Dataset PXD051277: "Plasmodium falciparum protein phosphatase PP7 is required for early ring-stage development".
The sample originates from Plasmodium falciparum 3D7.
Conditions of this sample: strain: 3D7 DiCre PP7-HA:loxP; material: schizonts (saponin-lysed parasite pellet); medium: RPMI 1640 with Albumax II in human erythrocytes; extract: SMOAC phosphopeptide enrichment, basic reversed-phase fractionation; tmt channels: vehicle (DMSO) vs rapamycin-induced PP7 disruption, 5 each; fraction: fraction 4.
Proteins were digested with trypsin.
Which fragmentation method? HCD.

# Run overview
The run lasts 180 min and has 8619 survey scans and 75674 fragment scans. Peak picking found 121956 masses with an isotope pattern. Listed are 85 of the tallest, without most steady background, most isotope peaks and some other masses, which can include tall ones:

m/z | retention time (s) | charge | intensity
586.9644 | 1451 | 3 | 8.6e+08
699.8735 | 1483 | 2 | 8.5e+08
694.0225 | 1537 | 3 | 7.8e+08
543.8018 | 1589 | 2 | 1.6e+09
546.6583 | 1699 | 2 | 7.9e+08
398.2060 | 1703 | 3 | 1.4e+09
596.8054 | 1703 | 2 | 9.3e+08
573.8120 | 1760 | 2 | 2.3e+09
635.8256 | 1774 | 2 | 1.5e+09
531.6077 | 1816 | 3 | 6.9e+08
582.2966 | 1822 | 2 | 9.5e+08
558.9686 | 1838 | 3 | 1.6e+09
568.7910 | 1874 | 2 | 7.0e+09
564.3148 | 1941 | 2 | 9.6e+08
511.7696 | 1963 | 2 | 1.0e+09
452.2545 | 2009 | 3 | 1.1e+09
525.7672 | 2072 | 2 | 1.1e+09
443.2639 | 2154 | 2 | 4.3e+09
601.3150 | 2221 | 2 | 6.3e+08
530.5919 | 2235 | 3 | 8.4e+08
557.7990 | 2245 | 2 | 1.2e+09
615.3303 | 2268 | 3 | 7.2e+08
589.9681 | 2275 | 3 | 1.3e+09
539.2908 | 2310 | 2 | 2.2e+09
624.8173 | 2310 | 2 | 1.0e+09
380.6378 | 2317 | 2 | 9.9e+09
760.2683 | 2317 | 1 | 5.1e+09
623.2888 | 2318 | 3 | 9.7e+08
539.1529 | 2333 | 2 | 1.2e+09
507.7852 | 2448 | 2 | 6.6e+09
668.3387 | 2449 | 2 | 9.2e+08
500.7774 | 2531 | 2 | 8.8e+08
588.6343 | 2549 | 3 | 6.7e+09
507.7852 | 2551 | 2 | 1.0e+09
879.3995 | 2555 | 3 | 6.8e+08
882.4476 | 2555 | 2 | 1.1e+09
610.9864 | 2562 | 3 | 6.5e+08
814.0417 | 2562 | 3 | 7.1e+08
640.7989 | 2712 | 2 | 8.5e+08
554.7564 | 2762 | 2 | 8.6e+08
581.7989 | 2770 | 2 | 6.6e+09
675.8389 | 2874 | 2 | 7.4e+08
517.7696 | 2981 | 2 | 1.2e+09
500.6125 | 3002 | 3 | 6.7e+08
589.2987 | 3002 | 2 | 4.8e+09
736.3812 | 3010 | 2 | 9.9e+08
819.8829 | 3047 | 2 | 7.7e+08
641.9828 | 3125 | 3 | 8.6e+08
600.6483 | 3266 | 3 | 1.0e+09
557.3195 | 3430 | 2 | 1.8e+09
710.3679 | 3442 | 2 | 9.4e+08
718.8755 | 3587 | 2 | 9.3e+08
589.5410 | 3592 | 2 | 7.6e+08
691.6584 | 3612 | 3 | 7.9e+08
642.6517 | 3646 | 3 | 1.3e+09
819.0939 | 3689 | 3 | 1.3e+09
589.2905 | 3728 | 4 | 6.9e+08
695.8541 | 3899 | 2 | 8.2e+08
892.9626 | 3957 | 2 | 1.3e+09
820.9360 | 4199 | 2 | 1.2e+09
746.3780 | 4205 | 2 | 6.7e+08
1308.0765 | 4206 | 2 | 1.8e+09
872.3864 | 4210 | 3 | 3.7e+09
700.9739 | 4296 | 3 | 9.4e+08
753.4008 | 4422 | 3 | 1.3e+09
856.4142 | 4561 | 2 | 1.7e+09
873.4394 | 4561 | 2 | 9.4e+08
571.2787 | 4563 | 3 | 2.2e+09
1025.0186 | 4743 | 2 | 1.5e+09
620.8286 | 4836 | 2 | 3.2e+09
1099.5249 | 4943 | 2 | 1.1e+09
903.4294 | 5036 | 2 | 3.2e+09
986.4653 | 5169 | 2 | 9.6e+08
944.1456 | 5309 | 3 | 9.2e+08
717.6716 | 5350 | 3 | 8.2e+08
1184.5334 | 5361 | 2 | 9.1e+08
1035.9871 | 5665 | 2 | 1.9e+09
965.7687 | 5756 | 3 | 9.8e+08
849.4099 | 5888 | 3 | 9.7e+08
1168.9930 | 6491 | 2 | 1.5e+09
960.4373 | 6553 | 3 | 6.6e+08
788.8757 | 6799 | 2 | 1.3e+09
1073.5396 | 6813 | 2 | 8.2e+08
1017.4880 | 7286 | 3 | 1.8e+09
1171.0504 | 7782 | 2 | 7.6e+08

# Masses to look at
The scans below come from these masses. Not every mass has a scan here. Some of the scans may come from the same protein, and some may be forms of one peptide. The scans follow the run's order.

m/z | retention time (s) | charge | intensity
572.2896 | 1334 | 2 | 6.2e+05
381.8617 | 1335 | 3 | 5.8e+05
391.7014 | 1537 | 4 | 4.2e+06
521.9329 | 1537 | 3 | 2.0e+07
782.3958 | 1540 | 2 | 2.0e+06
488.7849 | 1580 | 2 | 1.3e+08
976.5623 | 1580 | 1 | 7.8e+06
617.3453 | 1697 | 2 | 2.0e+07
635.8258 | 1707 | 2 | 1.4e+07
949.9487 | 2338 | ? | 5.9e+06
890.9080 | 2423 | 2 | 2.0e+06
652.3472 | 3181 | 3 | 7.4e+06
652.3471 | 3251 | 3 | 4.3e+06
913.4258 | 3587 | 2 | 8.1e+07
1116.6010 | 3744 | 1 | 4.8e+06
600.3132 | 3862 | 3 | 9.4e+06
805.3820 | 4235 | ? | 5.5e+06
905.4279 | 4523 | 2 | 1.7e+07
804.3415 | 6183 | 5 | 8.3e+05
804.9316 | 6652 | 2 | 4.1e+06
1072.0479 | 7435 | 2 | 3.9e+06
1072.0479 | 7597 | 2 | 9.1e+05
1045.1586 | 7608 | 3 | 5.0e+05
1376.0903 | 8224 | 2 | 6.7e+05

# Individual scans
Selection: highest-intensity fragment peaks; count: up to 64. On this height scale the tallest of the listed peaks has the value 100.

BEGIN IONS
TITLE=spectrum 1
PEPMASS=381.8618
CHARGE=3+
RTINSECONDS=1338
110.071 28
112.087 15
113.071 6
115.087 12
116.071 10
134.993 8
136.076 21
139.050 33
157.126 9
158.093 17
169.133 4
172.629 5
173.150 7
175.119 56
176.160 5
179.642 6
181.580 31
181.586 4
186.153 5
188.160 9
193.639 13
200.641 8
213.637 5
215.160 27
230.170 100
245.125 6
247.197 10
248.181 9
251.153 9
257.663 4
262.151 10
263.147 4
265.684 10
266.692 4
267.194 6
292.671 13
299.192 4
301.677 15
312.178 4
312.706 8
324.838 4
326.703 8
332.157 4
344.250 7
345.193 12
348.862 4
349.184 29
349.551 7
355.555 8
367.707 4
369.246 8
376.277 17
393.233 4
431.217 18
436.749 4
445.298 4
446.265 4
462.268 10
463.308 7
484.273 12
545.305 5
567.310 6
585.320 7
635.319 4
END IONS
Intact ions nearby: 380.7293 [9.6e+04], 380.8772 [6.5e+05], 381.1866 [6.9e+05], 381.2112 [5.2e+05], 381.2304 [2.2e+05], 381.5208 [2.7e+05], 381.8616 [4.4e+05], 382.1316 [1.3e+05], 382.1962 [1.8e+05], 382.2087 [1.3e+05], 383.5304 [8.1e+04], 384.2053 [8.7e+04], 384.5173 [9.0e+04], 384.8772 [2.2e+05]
Peptide: (+229.16)-RDT(+79.97)LSSR
Confidence: 0.95
Next best: n/a
Interpreted peaks:
| m/z | ion |
|---|---|
| 230.170 | cleaved tag |
| 175.119 | y1+ |
| 349.184 | y3+ |
| 158.093 | y1-NH3+ |
| 112.087 | imm. R-NH3 |
| 193.639 | b1++ |
| 292.671 | b3-H3PO4++ |
| 484.273 | b2-NH3+ |
| 262.151 | y2+ |
| 462.268 | y4+ |
| 251.153 | b2++ |
| 245.125 | y2-NH3+ |
| 545.305 | y5-H3PO4+ |
| 332.157 | y3-NH3+ |

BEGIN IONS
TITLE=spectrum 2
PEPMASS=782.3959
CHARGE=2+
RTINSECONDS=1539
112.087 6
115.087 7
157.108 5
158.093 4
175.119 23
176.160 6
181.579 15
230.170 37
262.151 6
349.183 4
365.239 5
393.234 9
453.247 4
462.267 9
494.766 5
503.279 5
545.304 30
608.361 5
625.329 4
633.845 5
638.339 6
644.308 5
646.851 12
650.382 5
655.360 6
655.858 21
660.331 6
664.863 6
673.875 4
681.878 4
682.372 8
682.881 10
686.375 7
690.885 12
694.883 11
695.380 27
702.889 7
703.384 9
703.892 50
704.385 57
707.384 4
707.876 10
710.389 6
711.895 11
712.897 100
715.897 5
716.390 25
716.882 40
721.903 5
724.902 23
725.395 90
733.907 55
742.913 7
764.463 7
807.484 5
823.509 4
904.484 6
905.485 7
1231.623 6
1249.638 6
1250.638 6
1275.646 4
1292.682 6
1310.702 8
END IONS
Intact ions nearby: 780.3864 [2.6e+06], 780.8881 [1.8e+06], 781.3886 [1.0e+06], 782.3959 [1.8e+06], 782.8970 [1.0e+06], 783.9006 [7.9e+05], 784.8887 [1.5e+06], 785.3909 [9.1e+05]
Relative to scan 1, the neutral mass is about 420.21 Da heavier. The peaks in common include scan 1's y1+, y2+, y3+ and y4+.
Peptide: (+229.16)-YTRRDT(+79.97)LSSR
Confidence: 0.90
Next best: n/a
Interpreted peaks:
| m/z | ion |
|---|---|
| 230.170 | cleaved tag |
| 545.304 | y5-H3PO4+ |
| 175.119 | y1+ |
| 462.267 | y4+ |
| 393.234 | b1+ |
| 112.087 | imm. R-NH3 |
| 660.331 | y6-H3PO4+ |
| 262.151 | y2+ |
| 904.484 | b5-NH3+ |
| 157.108 | y1-H2O+ |
| 365.239 | a1+ |
| 650.382 | b3+ |
| 158.093 | y1-NH3+ |
| 349.183 | y3+ |

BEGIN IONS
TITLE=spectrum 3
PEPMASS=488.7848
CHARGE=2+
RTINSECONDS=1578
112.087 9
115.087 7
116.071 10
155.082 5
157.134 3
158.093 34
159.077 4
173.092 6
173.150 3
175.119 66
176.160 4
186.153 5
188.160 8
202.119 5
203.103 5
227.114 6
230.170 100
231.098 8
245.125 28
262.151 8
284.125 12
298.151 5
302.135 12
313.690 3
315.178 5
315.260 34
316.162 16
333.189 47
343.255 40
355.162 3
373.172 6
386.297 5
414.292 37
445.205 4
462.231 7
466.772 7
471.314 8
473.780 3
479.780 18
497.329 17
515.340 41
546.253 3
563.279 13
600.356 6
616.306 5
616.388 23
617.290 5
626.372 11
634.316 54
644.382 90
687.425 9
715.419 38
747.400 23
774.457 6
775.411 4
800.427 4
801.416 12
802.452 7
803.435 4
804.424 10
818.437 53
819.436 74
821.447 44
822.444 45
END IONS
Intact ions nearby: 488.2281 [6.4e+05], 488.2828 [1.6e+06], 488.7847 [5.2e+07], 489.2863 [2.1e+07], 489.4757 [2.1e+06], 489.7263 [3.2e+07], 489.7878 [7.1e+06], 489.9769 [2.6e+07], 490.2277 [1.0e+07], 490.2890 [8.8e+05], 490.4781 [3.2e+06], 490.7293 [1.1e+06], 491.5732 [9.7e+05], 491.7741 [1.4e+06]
Peptide: (+229.16)-IATEASR
Confidence: 0.99
Next best: n/a
Interpreted peaks:
| m/z | ion |
|---|---|
| 230.170 | cleaved tag |
| 644.382 | b4+ |
| 175.119 | y1+ |
| 634.316 | y6+ |
| 333.189 | y3+ |
| 515.340 | b3+ |
| 343.255 | b1+ |
| 715.419 | b5+ |
| 414.292 | b2+ |
| 315.260 | a1+ |
| 158.093 | y1-NH3+ |
| 245.125 | y2-NH3+ |
| 616.388 | a4+ |
| 479.780 | precursor-H2O++ |
| 497.329 | b3-H2O+ |
| 316.162 | y3-NH3+ |
| 563.279 | y5+ |
| 302.135 | int. ATE |
| 284.125 | int. ATE-H2O |
| 626.372 | b4-H2O+ |
| 112.087 | imm. R-NH3 |
| 687.425 | a5+ |
| 262.151 | y2+ |
| 231.098 | int. TE |
| 802.452 | b6+ |
| 462.231 | y4+ |
| 173.092 | int. AT |
| 373.172 | int. ATEA |
| 774.457 | a6+ |
| 616.306 | y6-H2O+ |
| 155.082 | int. AT-H2O |
| 386.297 | a2+ |
| 203.103 | int. TE-CO |
| 315.178 | y3-H2O+ |
| 617.290 | y6-NH3+ |
| 445.205 | y4-NH3+ |
| 159.077 | int. AS |
| 546.253 | y5-NH3+ |

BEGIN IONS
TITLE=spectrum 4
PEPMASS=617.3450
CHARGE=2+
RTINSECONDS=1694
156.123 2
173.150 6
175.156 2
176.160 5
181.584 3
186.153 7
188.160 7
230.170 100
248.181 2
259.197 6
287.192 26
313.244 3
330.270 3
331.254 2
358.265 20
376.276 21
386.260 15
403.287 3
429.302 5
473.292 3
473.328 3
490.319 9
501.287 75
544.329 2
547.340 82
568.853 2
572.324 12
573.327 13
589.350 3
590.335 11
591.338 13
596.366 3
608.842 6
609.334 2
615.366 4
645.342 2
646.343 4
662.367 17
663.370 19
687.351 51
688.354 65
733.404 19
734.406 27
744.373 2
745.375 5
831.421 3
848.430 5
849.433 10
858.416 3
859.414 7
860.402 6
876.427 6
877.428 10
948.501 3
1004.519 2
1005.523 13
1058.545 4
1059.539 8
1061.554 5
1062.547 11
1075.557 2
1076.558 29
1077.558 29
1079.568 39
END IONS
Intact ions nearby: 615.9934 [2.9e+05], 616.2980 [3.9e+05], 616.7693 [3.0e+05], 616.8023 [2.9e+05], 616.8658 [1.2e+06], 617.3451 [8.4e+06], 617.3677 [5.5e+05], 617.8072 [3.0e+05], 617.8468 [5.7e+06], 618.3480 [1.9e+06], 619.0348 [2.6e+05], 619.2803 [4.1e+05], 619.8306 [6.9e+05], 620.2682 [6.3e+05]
Peptide: (+229.16)-GVDAN(+0.98)GNK(+229.16)
Confidence: 0.99
Next best: n/a
Interpreted peaks:
| m/z | ion |
|---|---|
| 230.170 | cleaved tag |
| 547.340 | y3+ |
| 501.287 | b3+ |
| 687.351 | b5+ |
| 287.192 | b1+ |
| 376.276 | y1+ |
| 358.265 | a2+ |
| 733.404 | y5+ |
| 662.367 | y4+ |
| 386.260 | b2+ |
| 572.324 | b4+ |
| 490.319 | y2+ |
| 259.197 | a1+ |
| 848.430 | y6+ |
| 858.416 | b7+ |
| 473.292 | a3+ |
| 744.373 | b6+ |
| 544.329 | a4+ |
| 645.342 | y4-NH3+ |

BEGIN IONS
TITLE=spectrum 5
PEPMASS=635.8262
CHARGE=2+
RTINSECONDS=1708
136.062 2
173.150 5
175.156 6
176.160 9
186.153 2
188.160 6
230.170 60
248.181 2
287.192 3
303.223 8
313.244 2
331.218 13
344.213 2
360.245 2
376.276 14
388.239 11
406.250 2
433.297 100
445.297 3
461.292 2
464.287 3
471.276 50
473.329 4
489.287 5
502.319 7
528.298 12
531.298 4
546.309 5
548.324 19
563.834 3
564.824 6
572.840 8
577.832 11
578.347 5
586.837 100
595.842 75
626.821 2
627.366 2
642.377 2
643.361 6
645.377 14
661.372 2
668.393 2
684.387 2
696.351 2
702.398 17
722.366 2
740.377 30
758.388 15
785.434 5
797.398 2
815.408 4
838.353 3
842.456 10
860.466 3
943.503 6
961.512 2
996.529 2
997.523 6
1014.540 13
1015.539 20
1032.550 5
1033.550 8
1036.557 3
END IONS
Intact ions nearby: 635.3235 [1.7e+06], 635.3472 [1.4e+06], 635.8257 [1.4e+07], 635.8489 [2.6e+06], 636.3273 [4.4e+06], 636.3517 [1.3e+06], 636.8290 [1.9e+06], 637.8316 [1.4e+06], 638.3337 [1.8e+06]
Peptide: (+229.16)-TGT(+79.97)GPDGK(+229.16)
Confidence: 0.99
Next best: n/a
Interpreted peaks:
| m/z | ion |
|---|---|
| 433.297 | y2+ |
| 586.837 | precursor-H3PO4++ |
| 230.170 | cleaved tag |
| 471.276 | b3-H3PO4+ |
| 740.377 | b6-H3PO4+ |
| 548.324 | y3+ |
| 702.398 | y5+ |
| 376.276 | y1+ |
| 645.377 | y4+ |
| 331.218 | b1+ |
| 528.298 | b4-H3PO4+ |
| 388.239 | b2+ |
| 842.456 | y7-H3PO4+ |
| 303.223 | a1+ |
| 785.434 | y6-H3PO4+ |
| 531.298 | y3-NH3+ |
| 838.353 | b6+ |
| 626.821 | precursor-H2O++ |
| 684.387 | y5-H2O+ |
| 360.245 | a2+ |
| 797.398 | b7-H3PO4+ |
| 627.366 | y4-H2O+ |

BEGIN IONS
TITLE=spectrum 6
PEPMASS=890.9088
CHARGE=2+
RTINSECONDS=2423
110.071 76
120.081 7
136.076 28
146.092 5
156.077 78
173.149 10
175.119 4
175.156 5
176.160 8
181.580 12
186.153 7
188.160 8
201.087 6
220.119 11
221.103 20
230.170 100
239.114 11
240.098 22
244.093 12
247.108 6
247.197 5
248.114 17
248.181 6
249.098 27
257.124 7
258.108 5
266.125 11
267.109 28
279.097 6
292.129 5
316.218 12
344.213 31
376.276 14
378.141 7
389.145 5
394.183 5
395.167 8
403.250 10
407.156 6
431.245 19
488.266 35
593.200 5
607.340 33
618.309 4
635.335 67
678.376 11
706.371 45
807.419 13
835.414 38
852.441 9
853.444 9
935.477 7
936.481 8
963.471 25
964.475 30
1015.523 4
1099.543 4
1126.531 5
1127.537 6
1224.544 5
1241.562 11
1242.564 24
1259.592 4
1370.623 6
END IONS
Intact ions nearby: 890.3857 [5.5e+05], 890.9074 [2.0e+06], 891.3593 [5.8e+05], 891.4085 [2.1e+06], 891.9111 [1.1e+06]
Peptide: (+229.16)-NSGFAEQYDQQQH
Confidence: 0.99
Next best: n/a
Interpreted peaks:
| m/z | ion |
|---|---|
| 230.170 | cleaved tag |
| 156.077 | y1+ |
| 110.071 | imm. H |
| 635.335 | b4+ |
| 706.371 | b5+ |
| 835.414 | b6+ |
| 488.266 | b3+ |
| 607.340 | a4+ |
| 344.213 | b1+ |
| 964.475 | b7+ M+1 |
| 136.076 | imm. Y |
| 267.109 | y2-NH3+ |
| 963.471 | b7+ |
| 240.098 | int. EQ-H2O |
| 431.245 | b2+ |
| 807.419 | a6+ |
| 316.218 | a1+ |
| 244.093 | int. DQ |
| 1241.562 | b9+ |
| 266.125 | y2-H2O+ |
| 678.376 | a5+ |
| 403.250 | a2+ |
| 395.167 | y3-NH3+ |
| 936.481 | a7+ M+1 |
| 120.081 | imm. F |
| 257.124 | int. QQ |
| 935.477 | a7+ |
| 279.097 | int. YD |
| 407.156 | int. QYD |
| 201.087 | int. AE |
| 1127.537 | b8+ M+1 |
| 394.183 | y3-H2O+ |
| 258.108 | int. EQ |
| 1224.544 | b9-NH3+ |
| 292.129 | int. QY |
| 1126.531 | b8+ |
| 618.309 | b4-NH3+ |

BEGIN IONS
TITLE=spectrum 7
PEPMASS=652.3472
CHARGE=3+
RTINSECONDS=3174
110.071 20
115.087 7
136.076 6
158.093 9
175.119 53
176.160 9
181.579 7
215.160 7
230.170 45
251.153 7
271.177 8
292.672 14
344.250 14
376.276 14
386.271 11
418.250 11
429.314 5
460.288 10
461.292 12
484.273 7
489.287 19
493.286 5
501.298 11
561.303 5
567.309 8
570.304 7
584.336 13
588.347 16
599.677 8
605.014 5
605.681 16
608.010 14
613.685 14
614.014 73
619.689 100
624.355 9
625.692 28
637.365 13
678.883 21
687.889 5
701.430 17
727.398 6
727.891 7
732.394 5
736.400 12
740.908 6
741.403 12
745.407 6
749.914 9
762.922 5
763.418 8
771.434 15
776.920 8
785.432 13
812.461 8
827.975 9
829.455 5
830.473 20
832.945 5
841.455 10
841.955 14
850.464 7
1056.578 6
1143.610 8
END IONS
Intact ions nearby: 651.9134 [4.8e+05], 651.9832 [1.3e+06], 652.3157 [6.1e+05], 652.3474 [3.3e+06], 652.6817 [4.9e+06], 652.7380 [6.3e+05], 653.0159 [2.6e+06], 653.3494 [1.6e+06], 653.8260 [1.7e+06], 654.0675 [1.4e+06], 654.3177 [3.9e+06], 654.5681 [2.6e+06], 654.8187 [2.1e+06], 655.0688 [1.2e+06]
Peptide: (+229.16)-RDT(+79.97)LSSREIQTAIR
Confidence: 0.99
Next best: n/a
Interpreted peaks:
| m/z | ion |
|---|---|
| 619.689 | precursor-H3PO4+++ |
| 175.119 | y1+ |
| 230.170 | cleaved tag |
| 678.883 | y12-H3PO4++ |
| 830.473 | y7+ |
| 701.430 | y6+ |
| 588.347 | y5+ |
| 292.672 | b3-H3PO4++ |
| 584.336 | b3-H3PO4+ |
| 785.432 | b12-H3PO4++ |
| 637.365 | y11++ |
| 736.400 | y13-H3PO4++ |
| 501.298 | b2+ |
| 386.271 | b1+ |
| 460.288 | y4+ |
| 158.093 | y1-NH3+ |
| 749.914 | b11-H3PO4++ |
| 1143.610 | y10-NH3+ |
| 271.177 | y2-NH3+ |
| 812.461 | y7-H2O+ |
| 484.273 | b2-NH3+ |
| 251.153 | b2++ |
| 1056.578 | y9-NH3+ |

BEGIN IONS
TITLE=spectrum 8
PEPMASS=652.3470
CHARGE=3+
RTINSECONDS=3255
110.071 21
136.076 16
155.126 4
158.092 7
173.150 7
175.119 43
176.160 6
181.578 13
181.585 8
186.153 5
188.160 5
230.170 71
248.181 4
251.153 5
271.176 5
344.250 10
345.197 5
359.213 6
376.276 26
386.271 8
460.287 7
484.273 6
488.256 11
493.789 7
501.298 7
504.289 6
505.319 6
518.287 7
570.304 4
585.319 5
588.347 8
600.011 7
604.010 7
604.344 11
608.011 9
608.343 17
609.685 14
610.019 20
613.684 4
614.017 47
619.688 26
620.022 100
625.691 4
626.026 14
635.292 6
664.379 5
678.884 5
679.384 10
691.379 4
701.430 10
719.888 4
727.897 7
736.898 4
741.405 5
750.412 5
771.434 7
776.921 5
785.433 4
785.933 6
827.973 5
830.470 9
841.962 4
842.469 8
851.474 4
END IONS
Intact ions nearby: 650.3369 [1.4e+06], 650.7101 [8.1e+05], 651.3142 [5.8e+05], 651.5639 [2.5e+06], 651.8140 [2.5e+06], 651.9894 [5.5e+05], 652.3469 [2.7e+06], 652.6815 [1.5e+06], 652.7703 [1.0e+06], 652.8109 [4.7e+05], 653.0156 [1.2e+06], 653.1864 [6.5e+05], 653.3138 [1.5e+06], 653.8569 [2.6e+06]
Peptide: (+229.16)-RDTLSS(+79.97)REIQTAIR
Confidence: 0.45
Next best: (+229.16)-RDTLS(+79.97)SREIQTAIR (0.40); (+229.16)-RDT(+79.97)LSSREIQTAIR (0.10)
Same sequence; the site is what is uncertain.
Interpreted peaks for the leading candidate:
| m/z | ion |
|---|---|
| 230.170 | cleaved tag |
| 175.119 | y1+ |
| 619.688 | precursor-H3PO4+++ |
| 701.430 | y6+ |
| 830.470 | y7+ |
| 588.347 | y5+ |
| 386.271 | b1+ |
| 493.789 | y8++ |
| 501.298 | b2+ |
| 460.287 | y4+ |
| 158.092 | y1-NH3+ |
| 484.273 | b2-NH3+ |
| 678.884 | y12-H3PO4++ |
| 251.153 | b2++ |
| 585.319 | b3-NH3+ |
| 271.176 | y2-NH3+ |
| 785.433 | b5-NH3+ |

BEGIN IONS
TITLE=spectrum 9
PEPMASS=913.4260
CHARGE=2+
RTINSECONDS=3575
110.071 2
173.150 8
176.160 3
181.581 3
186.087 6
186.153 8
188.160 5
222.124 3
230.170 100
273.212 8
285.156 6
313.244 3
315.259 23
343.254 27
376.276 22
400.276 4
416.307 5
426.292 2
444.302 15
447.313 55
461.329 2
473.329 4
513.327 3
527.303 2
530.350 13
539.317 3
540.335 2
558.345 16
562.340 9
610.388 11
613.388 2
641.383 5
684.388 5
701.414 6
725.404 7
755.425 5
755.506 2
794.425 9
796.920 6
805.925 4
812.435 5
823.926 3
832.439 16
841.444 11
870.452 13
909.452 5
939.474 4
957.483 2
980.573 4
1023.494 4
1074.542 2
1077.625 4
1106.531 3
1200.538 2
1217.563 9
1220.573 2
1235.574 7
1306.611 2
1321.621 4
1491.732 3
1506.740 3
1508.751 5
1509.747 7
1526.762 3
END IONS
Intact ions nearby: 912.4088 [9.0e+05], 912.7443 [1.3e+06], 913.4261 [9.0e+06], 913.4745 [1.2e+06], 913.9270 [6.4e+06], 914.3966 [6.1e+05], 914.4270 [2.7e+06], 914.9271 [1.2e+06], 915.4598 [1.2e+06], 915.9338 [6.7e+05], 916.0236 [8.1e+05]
Peptide: (+229.16)-LTNM(+15.99)NDS(+79.97)YDAK(+229.16)
Confidence: 0.99
Next best: n/a
Interpreted peaks:
| m/z | ion |
|---|---|
| 230.170 | cleaved tag |
| 447.313 | y2+ |
| 343.254 | b1+ |
| 315.259 | a1+ |
| 376.276 | y1+ |
| 558.345 | b3+ |
| 444.302 | b2+ |
| 530.350 | a3+ |
| 870.452 | b6-CH4SO+ |
| 562.340 | y3+ |
| 794.425 | y5-H3PO4+ |
| 725.404 | y4+ |
| 755.425 | b5-CH4SO+ |
| 909.452 | y6-H3PO4+ |
| 641.383 | b4-CH4SO+ |
| 416.307 | a2+ |
| 1023.494 | y7-H3PO4+ |
| 426.292 | b2-H2O+ |
| 540.335 | b3-H2O+ |

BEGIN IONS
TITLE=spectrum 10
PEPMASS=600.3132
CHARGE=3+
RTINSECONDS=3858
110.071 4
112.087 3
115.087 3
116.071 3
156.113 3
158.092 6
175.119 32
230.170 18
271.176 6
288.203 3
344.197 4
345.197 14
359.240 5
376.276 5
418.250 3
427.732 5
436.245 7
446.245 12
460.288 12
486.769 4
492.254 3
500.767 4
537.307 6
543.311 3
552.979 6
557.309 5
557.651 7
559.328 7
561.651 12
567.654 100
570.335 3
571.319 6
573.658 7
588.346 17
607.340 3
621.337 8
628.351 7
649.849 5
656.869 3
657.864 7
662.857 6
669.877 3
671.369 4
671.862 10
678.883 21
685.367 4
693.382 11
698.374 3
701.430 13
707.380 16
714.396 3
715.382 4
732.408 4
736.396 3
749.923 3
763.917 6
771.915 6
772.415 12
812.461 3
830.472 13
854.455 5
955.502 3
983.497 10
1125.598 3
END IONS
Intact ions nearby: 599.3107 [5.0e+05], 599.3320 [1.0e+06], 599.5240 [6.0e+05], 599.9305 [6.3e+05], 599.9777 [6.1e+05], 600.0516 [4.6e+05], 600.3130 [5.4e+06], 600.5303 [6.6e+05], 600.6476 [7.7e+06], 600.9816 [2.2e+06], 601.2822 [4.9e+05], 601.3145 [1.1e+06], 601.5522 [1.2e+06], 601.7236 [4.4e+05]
Compared with scan 7, the neutral mass is about 156.10 Da lighter. Shared peaks include that scan's y1+, y4+, y5+, y6+ and y7+. Moved by the same mass: that scan's b2+ to 345.197 (b1+ here).
Peptide: (+229.16)-DTLS(+79.97)SREIQTAIR
Confidence: 0.98
Next best: n/a
Interpreted peaks:
| m/z | ion |
|---|---|
| 567.654 | precursor-H3PO4+++ |
| 175.119 | y1+ |
| 678.883 | y12-H3PO4++ |
| 230.170 | cleaved tag |
| 588.346 | y5+ |
| 707.380 | b11-H3PO4++ |
| 345.197 | b1+ |
| 830.472 | y7+ |
| 701.430 | y6+ |
| 446.245 | b2+ |
| 460.288 | y4+ |
| 671.862 | b10-H3PO4++ |
| 621.337 | b9-H3PO4++ |
| 436.245 | b6-H3PO4++ |
| 628.351 | b4-H3PO4+ |
| 559.328 | b3+ |
| 571.319 | y5-NH3+ |
| 537.307 | y9++ |
| 158.092 | y1-NH3+ |
| 271.176 | y2-NH3+ |
| 763.917 | b12-H3PO4++ |
| 359.240 | y3+ |
| 557.309 | b8-H3PO4++ |
| 500.767 | b7-H3PO4++ |
| 715.382 | b5-H3PO4+ |
| 812.461 | y7-H2O+ |
| 418.250 | a2+ |
| 288.203 | y2+ |
| 112.087 | imm. R-NH3 |
| 570.335 | y5-H2O+ |

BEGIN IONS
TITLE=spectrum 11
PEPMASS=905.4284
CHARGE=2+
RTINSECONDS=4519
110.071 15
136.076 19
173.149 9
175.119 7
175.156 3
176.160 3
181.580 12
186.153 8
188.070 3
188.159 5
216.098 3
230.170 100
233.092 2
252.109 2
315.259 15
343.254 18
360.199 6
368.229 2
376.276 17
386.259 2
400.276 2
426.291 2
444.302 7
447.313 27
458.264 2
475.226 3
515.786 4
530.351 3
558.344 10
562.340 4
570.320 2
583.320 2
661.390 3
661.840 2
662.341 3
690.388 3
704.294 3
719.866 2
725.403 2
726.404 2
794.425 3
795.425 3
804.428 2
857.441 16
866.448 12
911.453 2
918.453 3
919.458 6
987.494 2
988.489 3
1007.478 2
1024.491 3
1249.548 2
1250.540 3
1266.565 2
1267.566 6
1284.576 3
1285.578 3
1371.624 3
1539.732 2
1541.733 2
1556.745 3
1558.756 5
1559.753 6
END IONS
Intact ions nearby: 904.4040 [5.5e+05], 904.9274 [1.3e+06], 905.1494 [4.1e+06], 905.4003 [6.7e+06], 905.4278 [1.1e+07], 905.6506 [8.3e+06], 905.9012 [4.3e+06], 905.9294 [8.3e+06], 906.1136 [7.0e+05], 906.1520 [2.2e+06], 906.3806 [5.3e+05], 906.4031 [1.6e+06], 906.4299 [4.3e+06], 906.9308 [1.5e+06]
Relative to scan 9, this peptide measures about 16.00 Da lighter. Shared peaks include that scan's b1+, b2+, b3+, y1+, y2+, y3+ and y4+.
Peptide: (+229.16)-LTNMNDS(+79.97)YDAK(+229.16)
Confidence: 0.99
Next best: n/a
Interpreted peaks:
| m/z | ion |
|---|---|
| 230.170 | cleaved tag |
| 447.313 | y2+ |
| 136.076 | imm. Y |
| 343.254 | b1+ |
| 376.276 | y1+ |
| 315.259 | a1+ |
| 558.344 | b3+ |
| 444.302 | b2+ |
| 562.340 | y3+ |
| 918.453 | b6+ |
| 794.425 | y5-H3PO4+ |
| 530.351 | a3+ |
| 725.403 | y4+ |
| 426.291 | b2-H2O+ |

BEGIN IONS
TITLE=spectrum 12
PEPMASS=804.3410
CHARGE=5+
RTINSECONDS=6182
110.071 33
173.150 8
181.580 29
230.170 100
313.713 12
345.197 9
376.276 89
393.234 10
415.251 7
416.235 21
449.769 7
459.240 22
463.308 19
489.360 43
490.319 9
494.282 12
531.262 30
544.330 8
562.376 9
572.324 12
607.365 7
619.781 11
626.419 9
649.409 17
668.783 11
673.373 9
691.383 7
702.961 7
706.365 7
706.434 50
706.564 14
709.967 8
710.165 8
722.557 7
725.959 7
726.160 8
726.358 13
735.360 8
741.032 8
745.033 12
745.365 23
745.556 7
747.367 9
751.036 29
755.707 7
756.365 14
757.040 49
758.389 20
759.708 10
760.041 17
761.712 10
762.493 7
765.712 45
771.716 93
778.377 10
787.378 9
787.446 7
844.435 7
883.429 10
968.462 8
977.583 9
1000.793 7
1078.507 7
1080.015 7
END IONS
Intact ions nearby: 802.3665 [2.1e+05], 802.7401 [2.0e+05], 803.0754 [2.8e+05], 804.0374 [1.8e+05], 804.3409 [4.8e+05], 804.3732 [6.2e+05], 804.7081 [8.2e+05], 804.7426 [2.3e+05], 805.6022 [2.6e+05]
Peptide: no confident match

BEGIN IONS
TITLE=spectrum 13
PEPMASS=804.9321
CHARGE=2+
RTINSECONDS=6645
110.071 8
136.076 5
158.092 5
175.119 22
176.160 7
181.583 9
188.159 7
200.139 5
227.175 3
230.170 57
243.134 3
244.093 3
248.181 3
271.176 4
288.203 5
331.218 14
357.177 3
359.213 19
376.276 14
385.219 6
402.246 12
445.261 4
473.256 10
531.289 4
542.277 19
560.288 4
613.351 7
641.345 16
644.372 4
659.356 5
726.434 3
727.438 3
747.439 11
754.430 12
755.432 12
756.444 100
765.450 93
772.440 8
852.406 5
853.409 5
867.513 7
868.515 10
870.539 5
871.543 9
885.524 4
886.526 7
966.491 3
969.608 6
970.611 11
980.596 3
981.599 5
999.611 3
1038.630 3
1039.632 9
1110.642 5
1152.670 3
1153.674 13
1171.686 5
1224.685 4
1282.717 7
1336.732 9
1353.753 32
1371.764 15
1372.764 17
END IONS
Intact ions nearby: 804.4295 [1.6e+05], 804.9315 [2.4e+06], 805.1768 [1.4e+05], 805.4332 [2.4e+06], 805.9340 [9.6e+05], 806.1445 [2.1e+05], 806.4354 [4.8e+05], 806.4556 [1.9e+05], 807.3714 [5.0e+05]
Peptide: (+229.16)-ENS(+79.97)VILLENLR
Confidence: 0.99
Next best: n/a
Interpreted peaks:
| m/z | ion |
|---|---|
| 230.170 | cleaved tag |
| 175.119 | y1+ |
| 359.213 | b1+ |
| 542.277 | b3-H3PO4+ |
| 641.345 | b4-H3PO4+ |
| 331.218 | a1+ |
| 402.246 | y3+ |
| 754.430 | b5-H3PO4+ |
| 473.256 | b2+ |
| 867.513 | b6-H3PO4+ |
| 385.219 | y3-NH3+ |
| 969.608 | y8+ |
| 853.409 | b5+ M+1 |
| 852.406 | b5+ |
| 870.539 | y7+ |
| 158.092 | y1-NH3+ |
| 288.203 | y2+ |
| 445.261 | a2+ |
| 644.372 | y5+ |
| 271.176 | y2-NH3+ |
| 531.289 | y4+ |
| 1152.670 | y10-H3PO4+ |
| 980.596 | b7-H3PO4+ |
| 357.177 | int. LEN |
| 1038.630 | y9-H3PO4+ |

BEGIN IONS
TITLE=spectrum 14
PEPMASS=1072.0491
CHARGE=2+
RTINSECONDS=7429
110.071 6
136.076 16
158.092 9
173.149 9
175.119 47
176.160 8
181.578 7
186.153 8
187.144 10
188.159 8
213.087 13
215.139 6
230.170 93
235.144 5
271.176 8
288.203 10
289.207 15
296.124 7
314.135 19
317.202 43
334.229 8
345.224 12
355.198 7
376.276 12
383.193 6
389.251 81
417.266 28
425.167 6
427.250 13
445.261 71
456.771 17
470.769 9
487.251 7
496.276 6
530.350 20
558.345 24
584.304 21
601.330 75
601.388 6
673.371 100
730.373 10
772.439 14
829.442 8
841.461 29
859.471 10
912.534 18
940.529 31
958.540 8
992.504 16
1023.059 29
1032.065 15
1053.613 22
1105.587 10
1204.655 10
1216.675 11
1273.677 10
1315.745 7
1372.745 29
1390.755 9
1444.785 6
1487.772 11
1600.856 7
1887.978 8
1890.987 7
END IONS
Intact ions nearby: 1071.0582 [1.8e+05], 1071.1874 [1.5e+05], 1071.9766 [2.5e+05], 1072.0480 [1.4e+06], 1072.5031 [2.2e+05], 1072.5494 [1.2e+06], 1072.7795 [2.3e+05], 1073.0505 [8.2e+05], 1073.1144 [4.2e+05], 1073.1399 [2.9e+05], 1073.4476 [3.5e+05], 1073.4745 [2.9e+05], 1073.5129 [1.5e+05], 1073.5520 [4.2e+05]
Peptide: (+229.16)-SQIDVS(+79.97)VIYVEPDTLR
Confidence: 0.99
Next best: n/a
Interpreted peaks:
| m/z | ion |
|---|---|
| 673.371 | b4+ |
| 230.170 | cleaved tag |
| 389.251 | y3+ |
| 601.330 | y5+ |
| 445.261 | b2+ |
| 175.119 | y1+ |
| 317.202 | b1+ |
| 940.529 | b7-H3PO4+ |
| 1023.059 | precursor-H3PO4++ |
| 1372.745 | y12-H3PO4+ |
| 841.461 | b6-H3PO4+ |
| 417.266 | a2+ |
| 558.345 | b3+ |
| 1053.613 | b8-H3PO4+ |
| 584.304 | y5-NH3+ |
| 530.350 | a3+ |
| 314.135 | int. PDT |
| 136.076 | imm. Y |
| 992.504 | y8+ |
| 289.207 | a1+ |
| 772.439 | b5+ |
| 213.087 | int. PD |
| 427.250 | b2-H2O+ |
| 1216.675 | b9-H3PO4+ |
| 1487.772 | y13-H3PO4+ |
| 1273.677 | y11-H3PO4+ |
| 1105.587 | y9+ |
| 288.203 | y2+ |
| 187.144 | int. TL-CO |
| 730.373 | y6+ |
| 1204.655 | y10+ |
| 158.092 | y1-NH3+ |
| 271.176 | y2-NH3+ |
| 829.442 | y7+ |
| 296.124 | int. PDT-H2O |
| 487.251 | y4-NH3+ |
| 1315.745 | b10-H3PO4+ |
| 1600.856 | y14-H3PO4+ |
| 215.139 | int. TL |
| 1444.785 | b11-H3PO4+ |

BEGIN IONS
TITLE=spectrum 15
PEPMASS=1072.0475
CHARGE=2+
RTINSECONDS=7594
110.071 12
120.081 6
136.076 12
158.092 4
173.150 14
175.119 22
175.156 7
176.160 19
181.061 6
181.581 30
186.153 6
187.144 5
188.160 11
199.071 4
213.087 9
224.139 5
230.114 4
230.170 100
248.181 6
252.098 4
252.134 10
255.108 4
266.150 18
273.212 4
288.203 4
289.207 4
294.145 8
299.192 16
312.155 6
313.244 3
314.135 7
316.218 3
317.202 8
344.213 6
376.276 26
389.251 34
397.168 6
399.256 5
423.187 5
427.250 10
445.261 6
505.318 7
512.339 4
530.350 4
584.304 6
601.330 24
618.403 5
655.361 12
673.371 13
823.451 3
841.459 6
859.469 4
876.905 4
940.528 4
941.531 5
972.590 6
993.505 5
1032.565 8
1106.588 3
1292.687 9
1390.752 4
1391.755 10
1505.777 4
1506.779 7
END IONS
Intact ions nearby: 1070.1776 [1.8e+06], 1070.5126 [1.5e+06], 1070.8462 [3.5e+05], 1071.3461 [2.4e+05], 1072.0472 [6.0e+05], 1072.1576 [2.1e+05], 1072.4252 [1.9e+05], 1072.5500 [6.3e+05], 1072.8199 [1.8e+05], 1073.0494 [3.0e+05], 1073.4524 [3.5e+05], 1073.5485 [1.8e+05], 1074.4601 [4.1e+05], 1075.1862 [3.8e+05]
The same precursor as scan 14, but 3 min later. A modification may sit on another residue here, which would move the fragments between the two sites. The peaks in common include that scan's y1+, y2+, y3+ and y5+.
Peptide: (+229.16)-S(+79.97)QIDVSVIYVEPDTLR
Confidence: 0.70
Next best: (+229.16)-SQIDVSVIY(+79.97)VEPDTLR (0.20); (+229.16)-SQIDVS(+79.97)VIYVEPDTLR (0.05)
Same sequence; the site is what is uncertain.
Interpreted peaks for the leading candidate:
| m/z | ion |
|---|---|
| 230.170 | cleaved tag |
| 389.251 | y3+ |
| 601.330 | y5+ |
| 175.119 | y1+ |
| 655.361 | b4-H3PO4+ |
| 136.076 | imm. Y |
| 427.250 | b2-H3PO4+ |
| 314.135 | int. PDT |
| 841.459 | b6-H3PO4+ |
| 397.168 | b1+ |
| 584.304 | y5-NH3+ |
| 1390.752 | y12+ |
| 288.203 | y2+ |
| 158.092 | y1-NH3+ |
| 940.528 | b7-H3PO4+ |
| 1505.777 | y13+ |

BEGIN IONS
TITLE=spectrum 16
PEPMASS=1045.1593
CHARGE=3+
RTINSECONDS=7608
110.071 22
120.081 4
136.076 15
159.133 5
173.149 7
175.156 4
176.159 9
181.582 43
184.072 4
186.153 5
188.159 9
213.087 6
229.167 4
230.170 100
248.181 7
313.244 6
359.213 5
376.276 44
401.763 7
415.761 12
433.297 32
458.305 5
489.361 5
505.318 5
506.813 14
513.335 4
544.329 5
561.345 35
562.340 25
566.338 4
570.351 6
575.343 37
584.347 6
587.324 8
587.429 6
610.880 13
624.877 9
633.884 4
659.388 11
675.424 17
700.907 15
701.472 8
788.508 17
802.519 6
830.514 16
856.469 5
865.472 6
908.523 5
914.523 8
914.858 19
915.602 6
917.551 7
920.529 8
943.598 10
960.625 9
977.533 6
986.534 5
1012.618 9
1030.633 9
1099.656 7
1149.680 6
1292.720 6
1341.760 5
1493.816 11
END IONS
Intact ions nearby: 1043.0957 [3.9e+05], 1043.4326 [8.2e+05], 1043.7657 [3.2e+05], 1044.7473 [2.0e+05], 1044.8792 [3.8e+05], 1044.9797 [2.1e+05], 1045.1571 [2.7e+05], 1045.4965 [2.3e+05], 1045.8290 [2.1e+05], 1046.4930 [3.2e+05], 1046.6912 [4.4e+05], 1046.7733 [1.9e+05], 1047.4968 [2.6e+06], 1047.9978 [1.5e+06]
Peptide: (+229.16)-K(+229.16)NEIS(+79.97)HVS(+79.97)T(+79.97)GGGAS(+79.97)LELLEGK(+229.16)
Confidence: 0.99
Next best: n/a
Interpreted peaks:
| m/z | ion |
|---|---|
| 230.170 | cleaved tag |
| 376.276 | y1+ |
| 575.343 | b6-H3PO4++ |
| 433.297 | y2+ |
| 562.340 | y3+ |
| 110.071 | imm. H |
| 788.508 | y5+ |
| 675.424 | y4+ |
| 830.514 | b3+ |
| 506.813 | b5-H3PO4++ |
| 415.761 | b3++ |
| 943.598 | b4+ |
| 1030.633 | y7+ |
| 624.877 | b7-H3PO4++ |
| 1012.618 | b5-H3PO4+ |
| 701.472 | b2+ |
| 917.551 | y6+ |
| 1099.656 | y8-H3PO4+ |
| 802.519 | a3+ |
| 1149.680 | b6-H3PO4+ |
| 587.429 | b1+ |
| 915.602 | a4+ |
| 544.329 | y3-H2O+ |
| 1341.760 | y12-H3PO4+ |

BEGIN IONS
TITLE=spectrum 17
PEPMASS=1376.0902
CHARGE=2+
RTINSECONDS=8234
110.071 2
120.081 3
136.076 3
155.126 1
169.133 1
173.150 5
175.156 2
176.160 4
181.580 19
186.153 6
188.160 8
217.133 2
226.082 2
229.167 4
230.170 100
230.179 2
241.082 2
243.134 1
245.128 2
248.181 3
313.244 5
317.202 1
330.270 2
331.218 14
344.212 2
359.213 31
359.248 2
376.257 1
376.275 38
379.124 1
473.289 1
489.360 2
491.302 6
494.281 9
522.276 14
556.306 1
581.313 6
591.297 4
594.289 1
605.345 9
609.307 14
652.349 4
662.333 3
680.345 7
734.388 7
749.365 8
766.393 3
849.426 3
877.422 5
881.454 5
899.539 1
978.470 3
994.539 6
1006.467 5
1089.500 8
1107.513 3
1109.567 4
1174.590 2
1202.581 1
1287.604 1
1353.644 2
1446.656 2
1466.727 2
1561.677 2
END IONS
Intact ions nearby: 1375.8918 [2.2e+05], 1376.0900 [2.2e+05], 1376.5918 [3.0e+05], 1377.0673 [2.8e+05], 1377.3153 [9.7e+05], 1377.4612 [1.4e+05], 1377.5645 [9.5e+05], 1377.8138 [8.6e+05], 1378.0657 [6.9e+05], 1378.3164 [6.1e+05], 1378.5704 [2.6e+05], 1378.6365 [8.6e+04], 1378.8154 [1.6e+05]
Peptide: (+229.16)-EYSAS(+79.97)QET(+79.97)IEDDLFENDK(+229.16)
Confidence: 0.99
Next best: n/a
Interpreted peaks:
| m/z | ion |
|---|---|
| 230.170 | cleaved tag |
| 376.275 | y1+ |
| 359.213 | b1+ |
| 609.307 | b3+ |
| 522.276 | b2+ |
| 331.218 | a1+ |
| 605.345 | y3+ |
| 494.281 | a2+ |
| 749.365 | b5-H3PO4+ |
| 680.345 | b4+ |
| 734.388 | y4+ |
| 491.302 | y2+ |
| 994.539 | y6+ |
| 581.313 | a3+ |
| 877.422 | b6-H3PO4+ |
| 881.454 | y5+ |
| 1006.467 | b7-H3PO4+ |
| 1109.567 | y7+ |
| 591.297 | b3-H2O+ |
| 652.349 | a4+ |
| 136.076 | imm. Y |
| 120.081 | imm. F |
| 662.333 | b4-H2O+ |
| 1466.727 | y10+ |
| 1353.644 | y9+ |
| 359.248 | y1-NH3+ |
| 473.289 | y2-H2O+ |
| 243.134 | int. IE |

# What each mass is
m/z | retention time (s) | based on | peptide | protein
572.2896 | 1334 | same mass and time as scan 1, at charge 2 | (+229.16)-RDT(+79.97)LSSR | Histone H2B (Q8IIV1)
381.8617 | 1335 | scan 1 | (+229.16)-RDT(+79.97)LSSR | Histone H2B (Q8IIV1)
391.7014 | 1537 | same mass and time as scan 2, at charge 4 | (+229.16)-YTRRDT(+79.97)LSSR | Histone H2B (Q8IIV1)
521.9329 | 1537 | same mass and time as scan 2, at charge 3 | (+229.16)-YTRRDT(+79.97)LSSR | Histone H2B (Q8IIV1)
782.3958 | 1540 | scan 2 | (+229.16)-YTRRDT(+79.97)LSSR | Histone H2B (Q8IIV1)
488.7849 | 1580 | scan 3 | (+229.16)-IATEASR | Histone H2B (Q8IIV1)
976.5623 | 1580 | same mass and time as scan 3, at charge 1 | (+229.16)-IATEASR | Histone H2B (Q8IIV1)
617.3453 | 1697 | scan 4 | (+229.16)-GVDAN(+0.98)GNK(+229.16) | PGK
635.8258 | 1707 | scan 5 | (+229.16)-TGT(+79.97)GPDGK(+229.16) | Histone H2B (Q8IIV1)
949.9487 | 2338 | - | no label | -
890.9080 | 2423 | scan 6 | (+229.16)-NSGFAEQYDQQQH | Ring-exported protein 2 (Q8I2G0)
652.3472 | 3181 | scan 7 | (+229.16)-RDT(+79.97)LSSREIQTAIR | Histone H2B (Q8IIV1)
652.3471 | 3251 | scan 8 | (+229.16)-RDTLSS(+79.97)REIQTAIR (site uncertain) | Histone H2B (Q8IIV1)
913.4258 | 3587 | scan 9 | (+229.16)-LTNM(+15.99)NDS(+79.97)YDAK(+229.16) | Ring-exported protein 2 (Q8I2G0)
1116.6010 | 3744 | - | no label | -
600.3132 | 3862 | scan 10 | (+229.16)-DTLS(+79.97)SREIQTAIR | Histone H2B (Q8IIV1)
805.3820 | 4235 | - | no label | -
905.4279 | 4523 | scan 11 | (+229.16)-LTNMNDS(+79.97)YDAK(+229.16) | Ring-exported protein 2 (Q8I2G0)
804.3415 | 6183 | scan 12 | no label | -
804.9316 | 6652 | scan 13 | (+229.16)-ENS(+79.97)VILLENLR | PGK
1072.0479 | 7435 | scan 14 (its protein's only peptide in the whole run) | (+229.16)-SQIDVS(+79.97)VIYVEPDTLR | 40S ribosomal protein S17, putative (Q8I502) (rests on one peptide)
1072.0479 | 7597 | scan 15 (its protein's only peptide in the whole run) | (+229.16)-S(+79.97)QIDVSVIYVEPDTLR (site uncertain) | 40S ribosomal protein S17, putative (Q8I502) (rests on one peptide)
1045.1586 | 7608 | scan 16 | (+229.16)-K(+229.16)NEIS(+79.97)HVS(+79.97)T(+79.97)GGGAS(+79.97)LELLEGK(+229.16) | PGK
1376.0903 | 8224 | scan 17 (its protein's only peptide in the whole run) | (+229.16)-EYSAS(+79.97)QET(+79.97)IEDDLFENDK(+229.16) | Uncharacterized protein (A0A5K1K9B5) (rests on one peptide)

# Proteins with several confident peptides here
- Scans 1, 2, 3, 5, 7, 8 and 10: 6 peptides of Histone H2B (PF3D7_1105100, Q8IIV1). These scans cover residues 12-19, 66-72 and 76-92 of its 117 residues.
- Scans 4, 13 and 16: 3 peptides of Phosphoglycerate kinase (PGK, P27362). These scans cover residues 112-122, 131-138 and 385-405 of its 416 residues.
- Scans 6, 9 and 11: 2 peptides of Ring-exported protein 2 (PF3D7_0936000, Q8I2G0). These scans cover residues 71-94 of its 94 residues.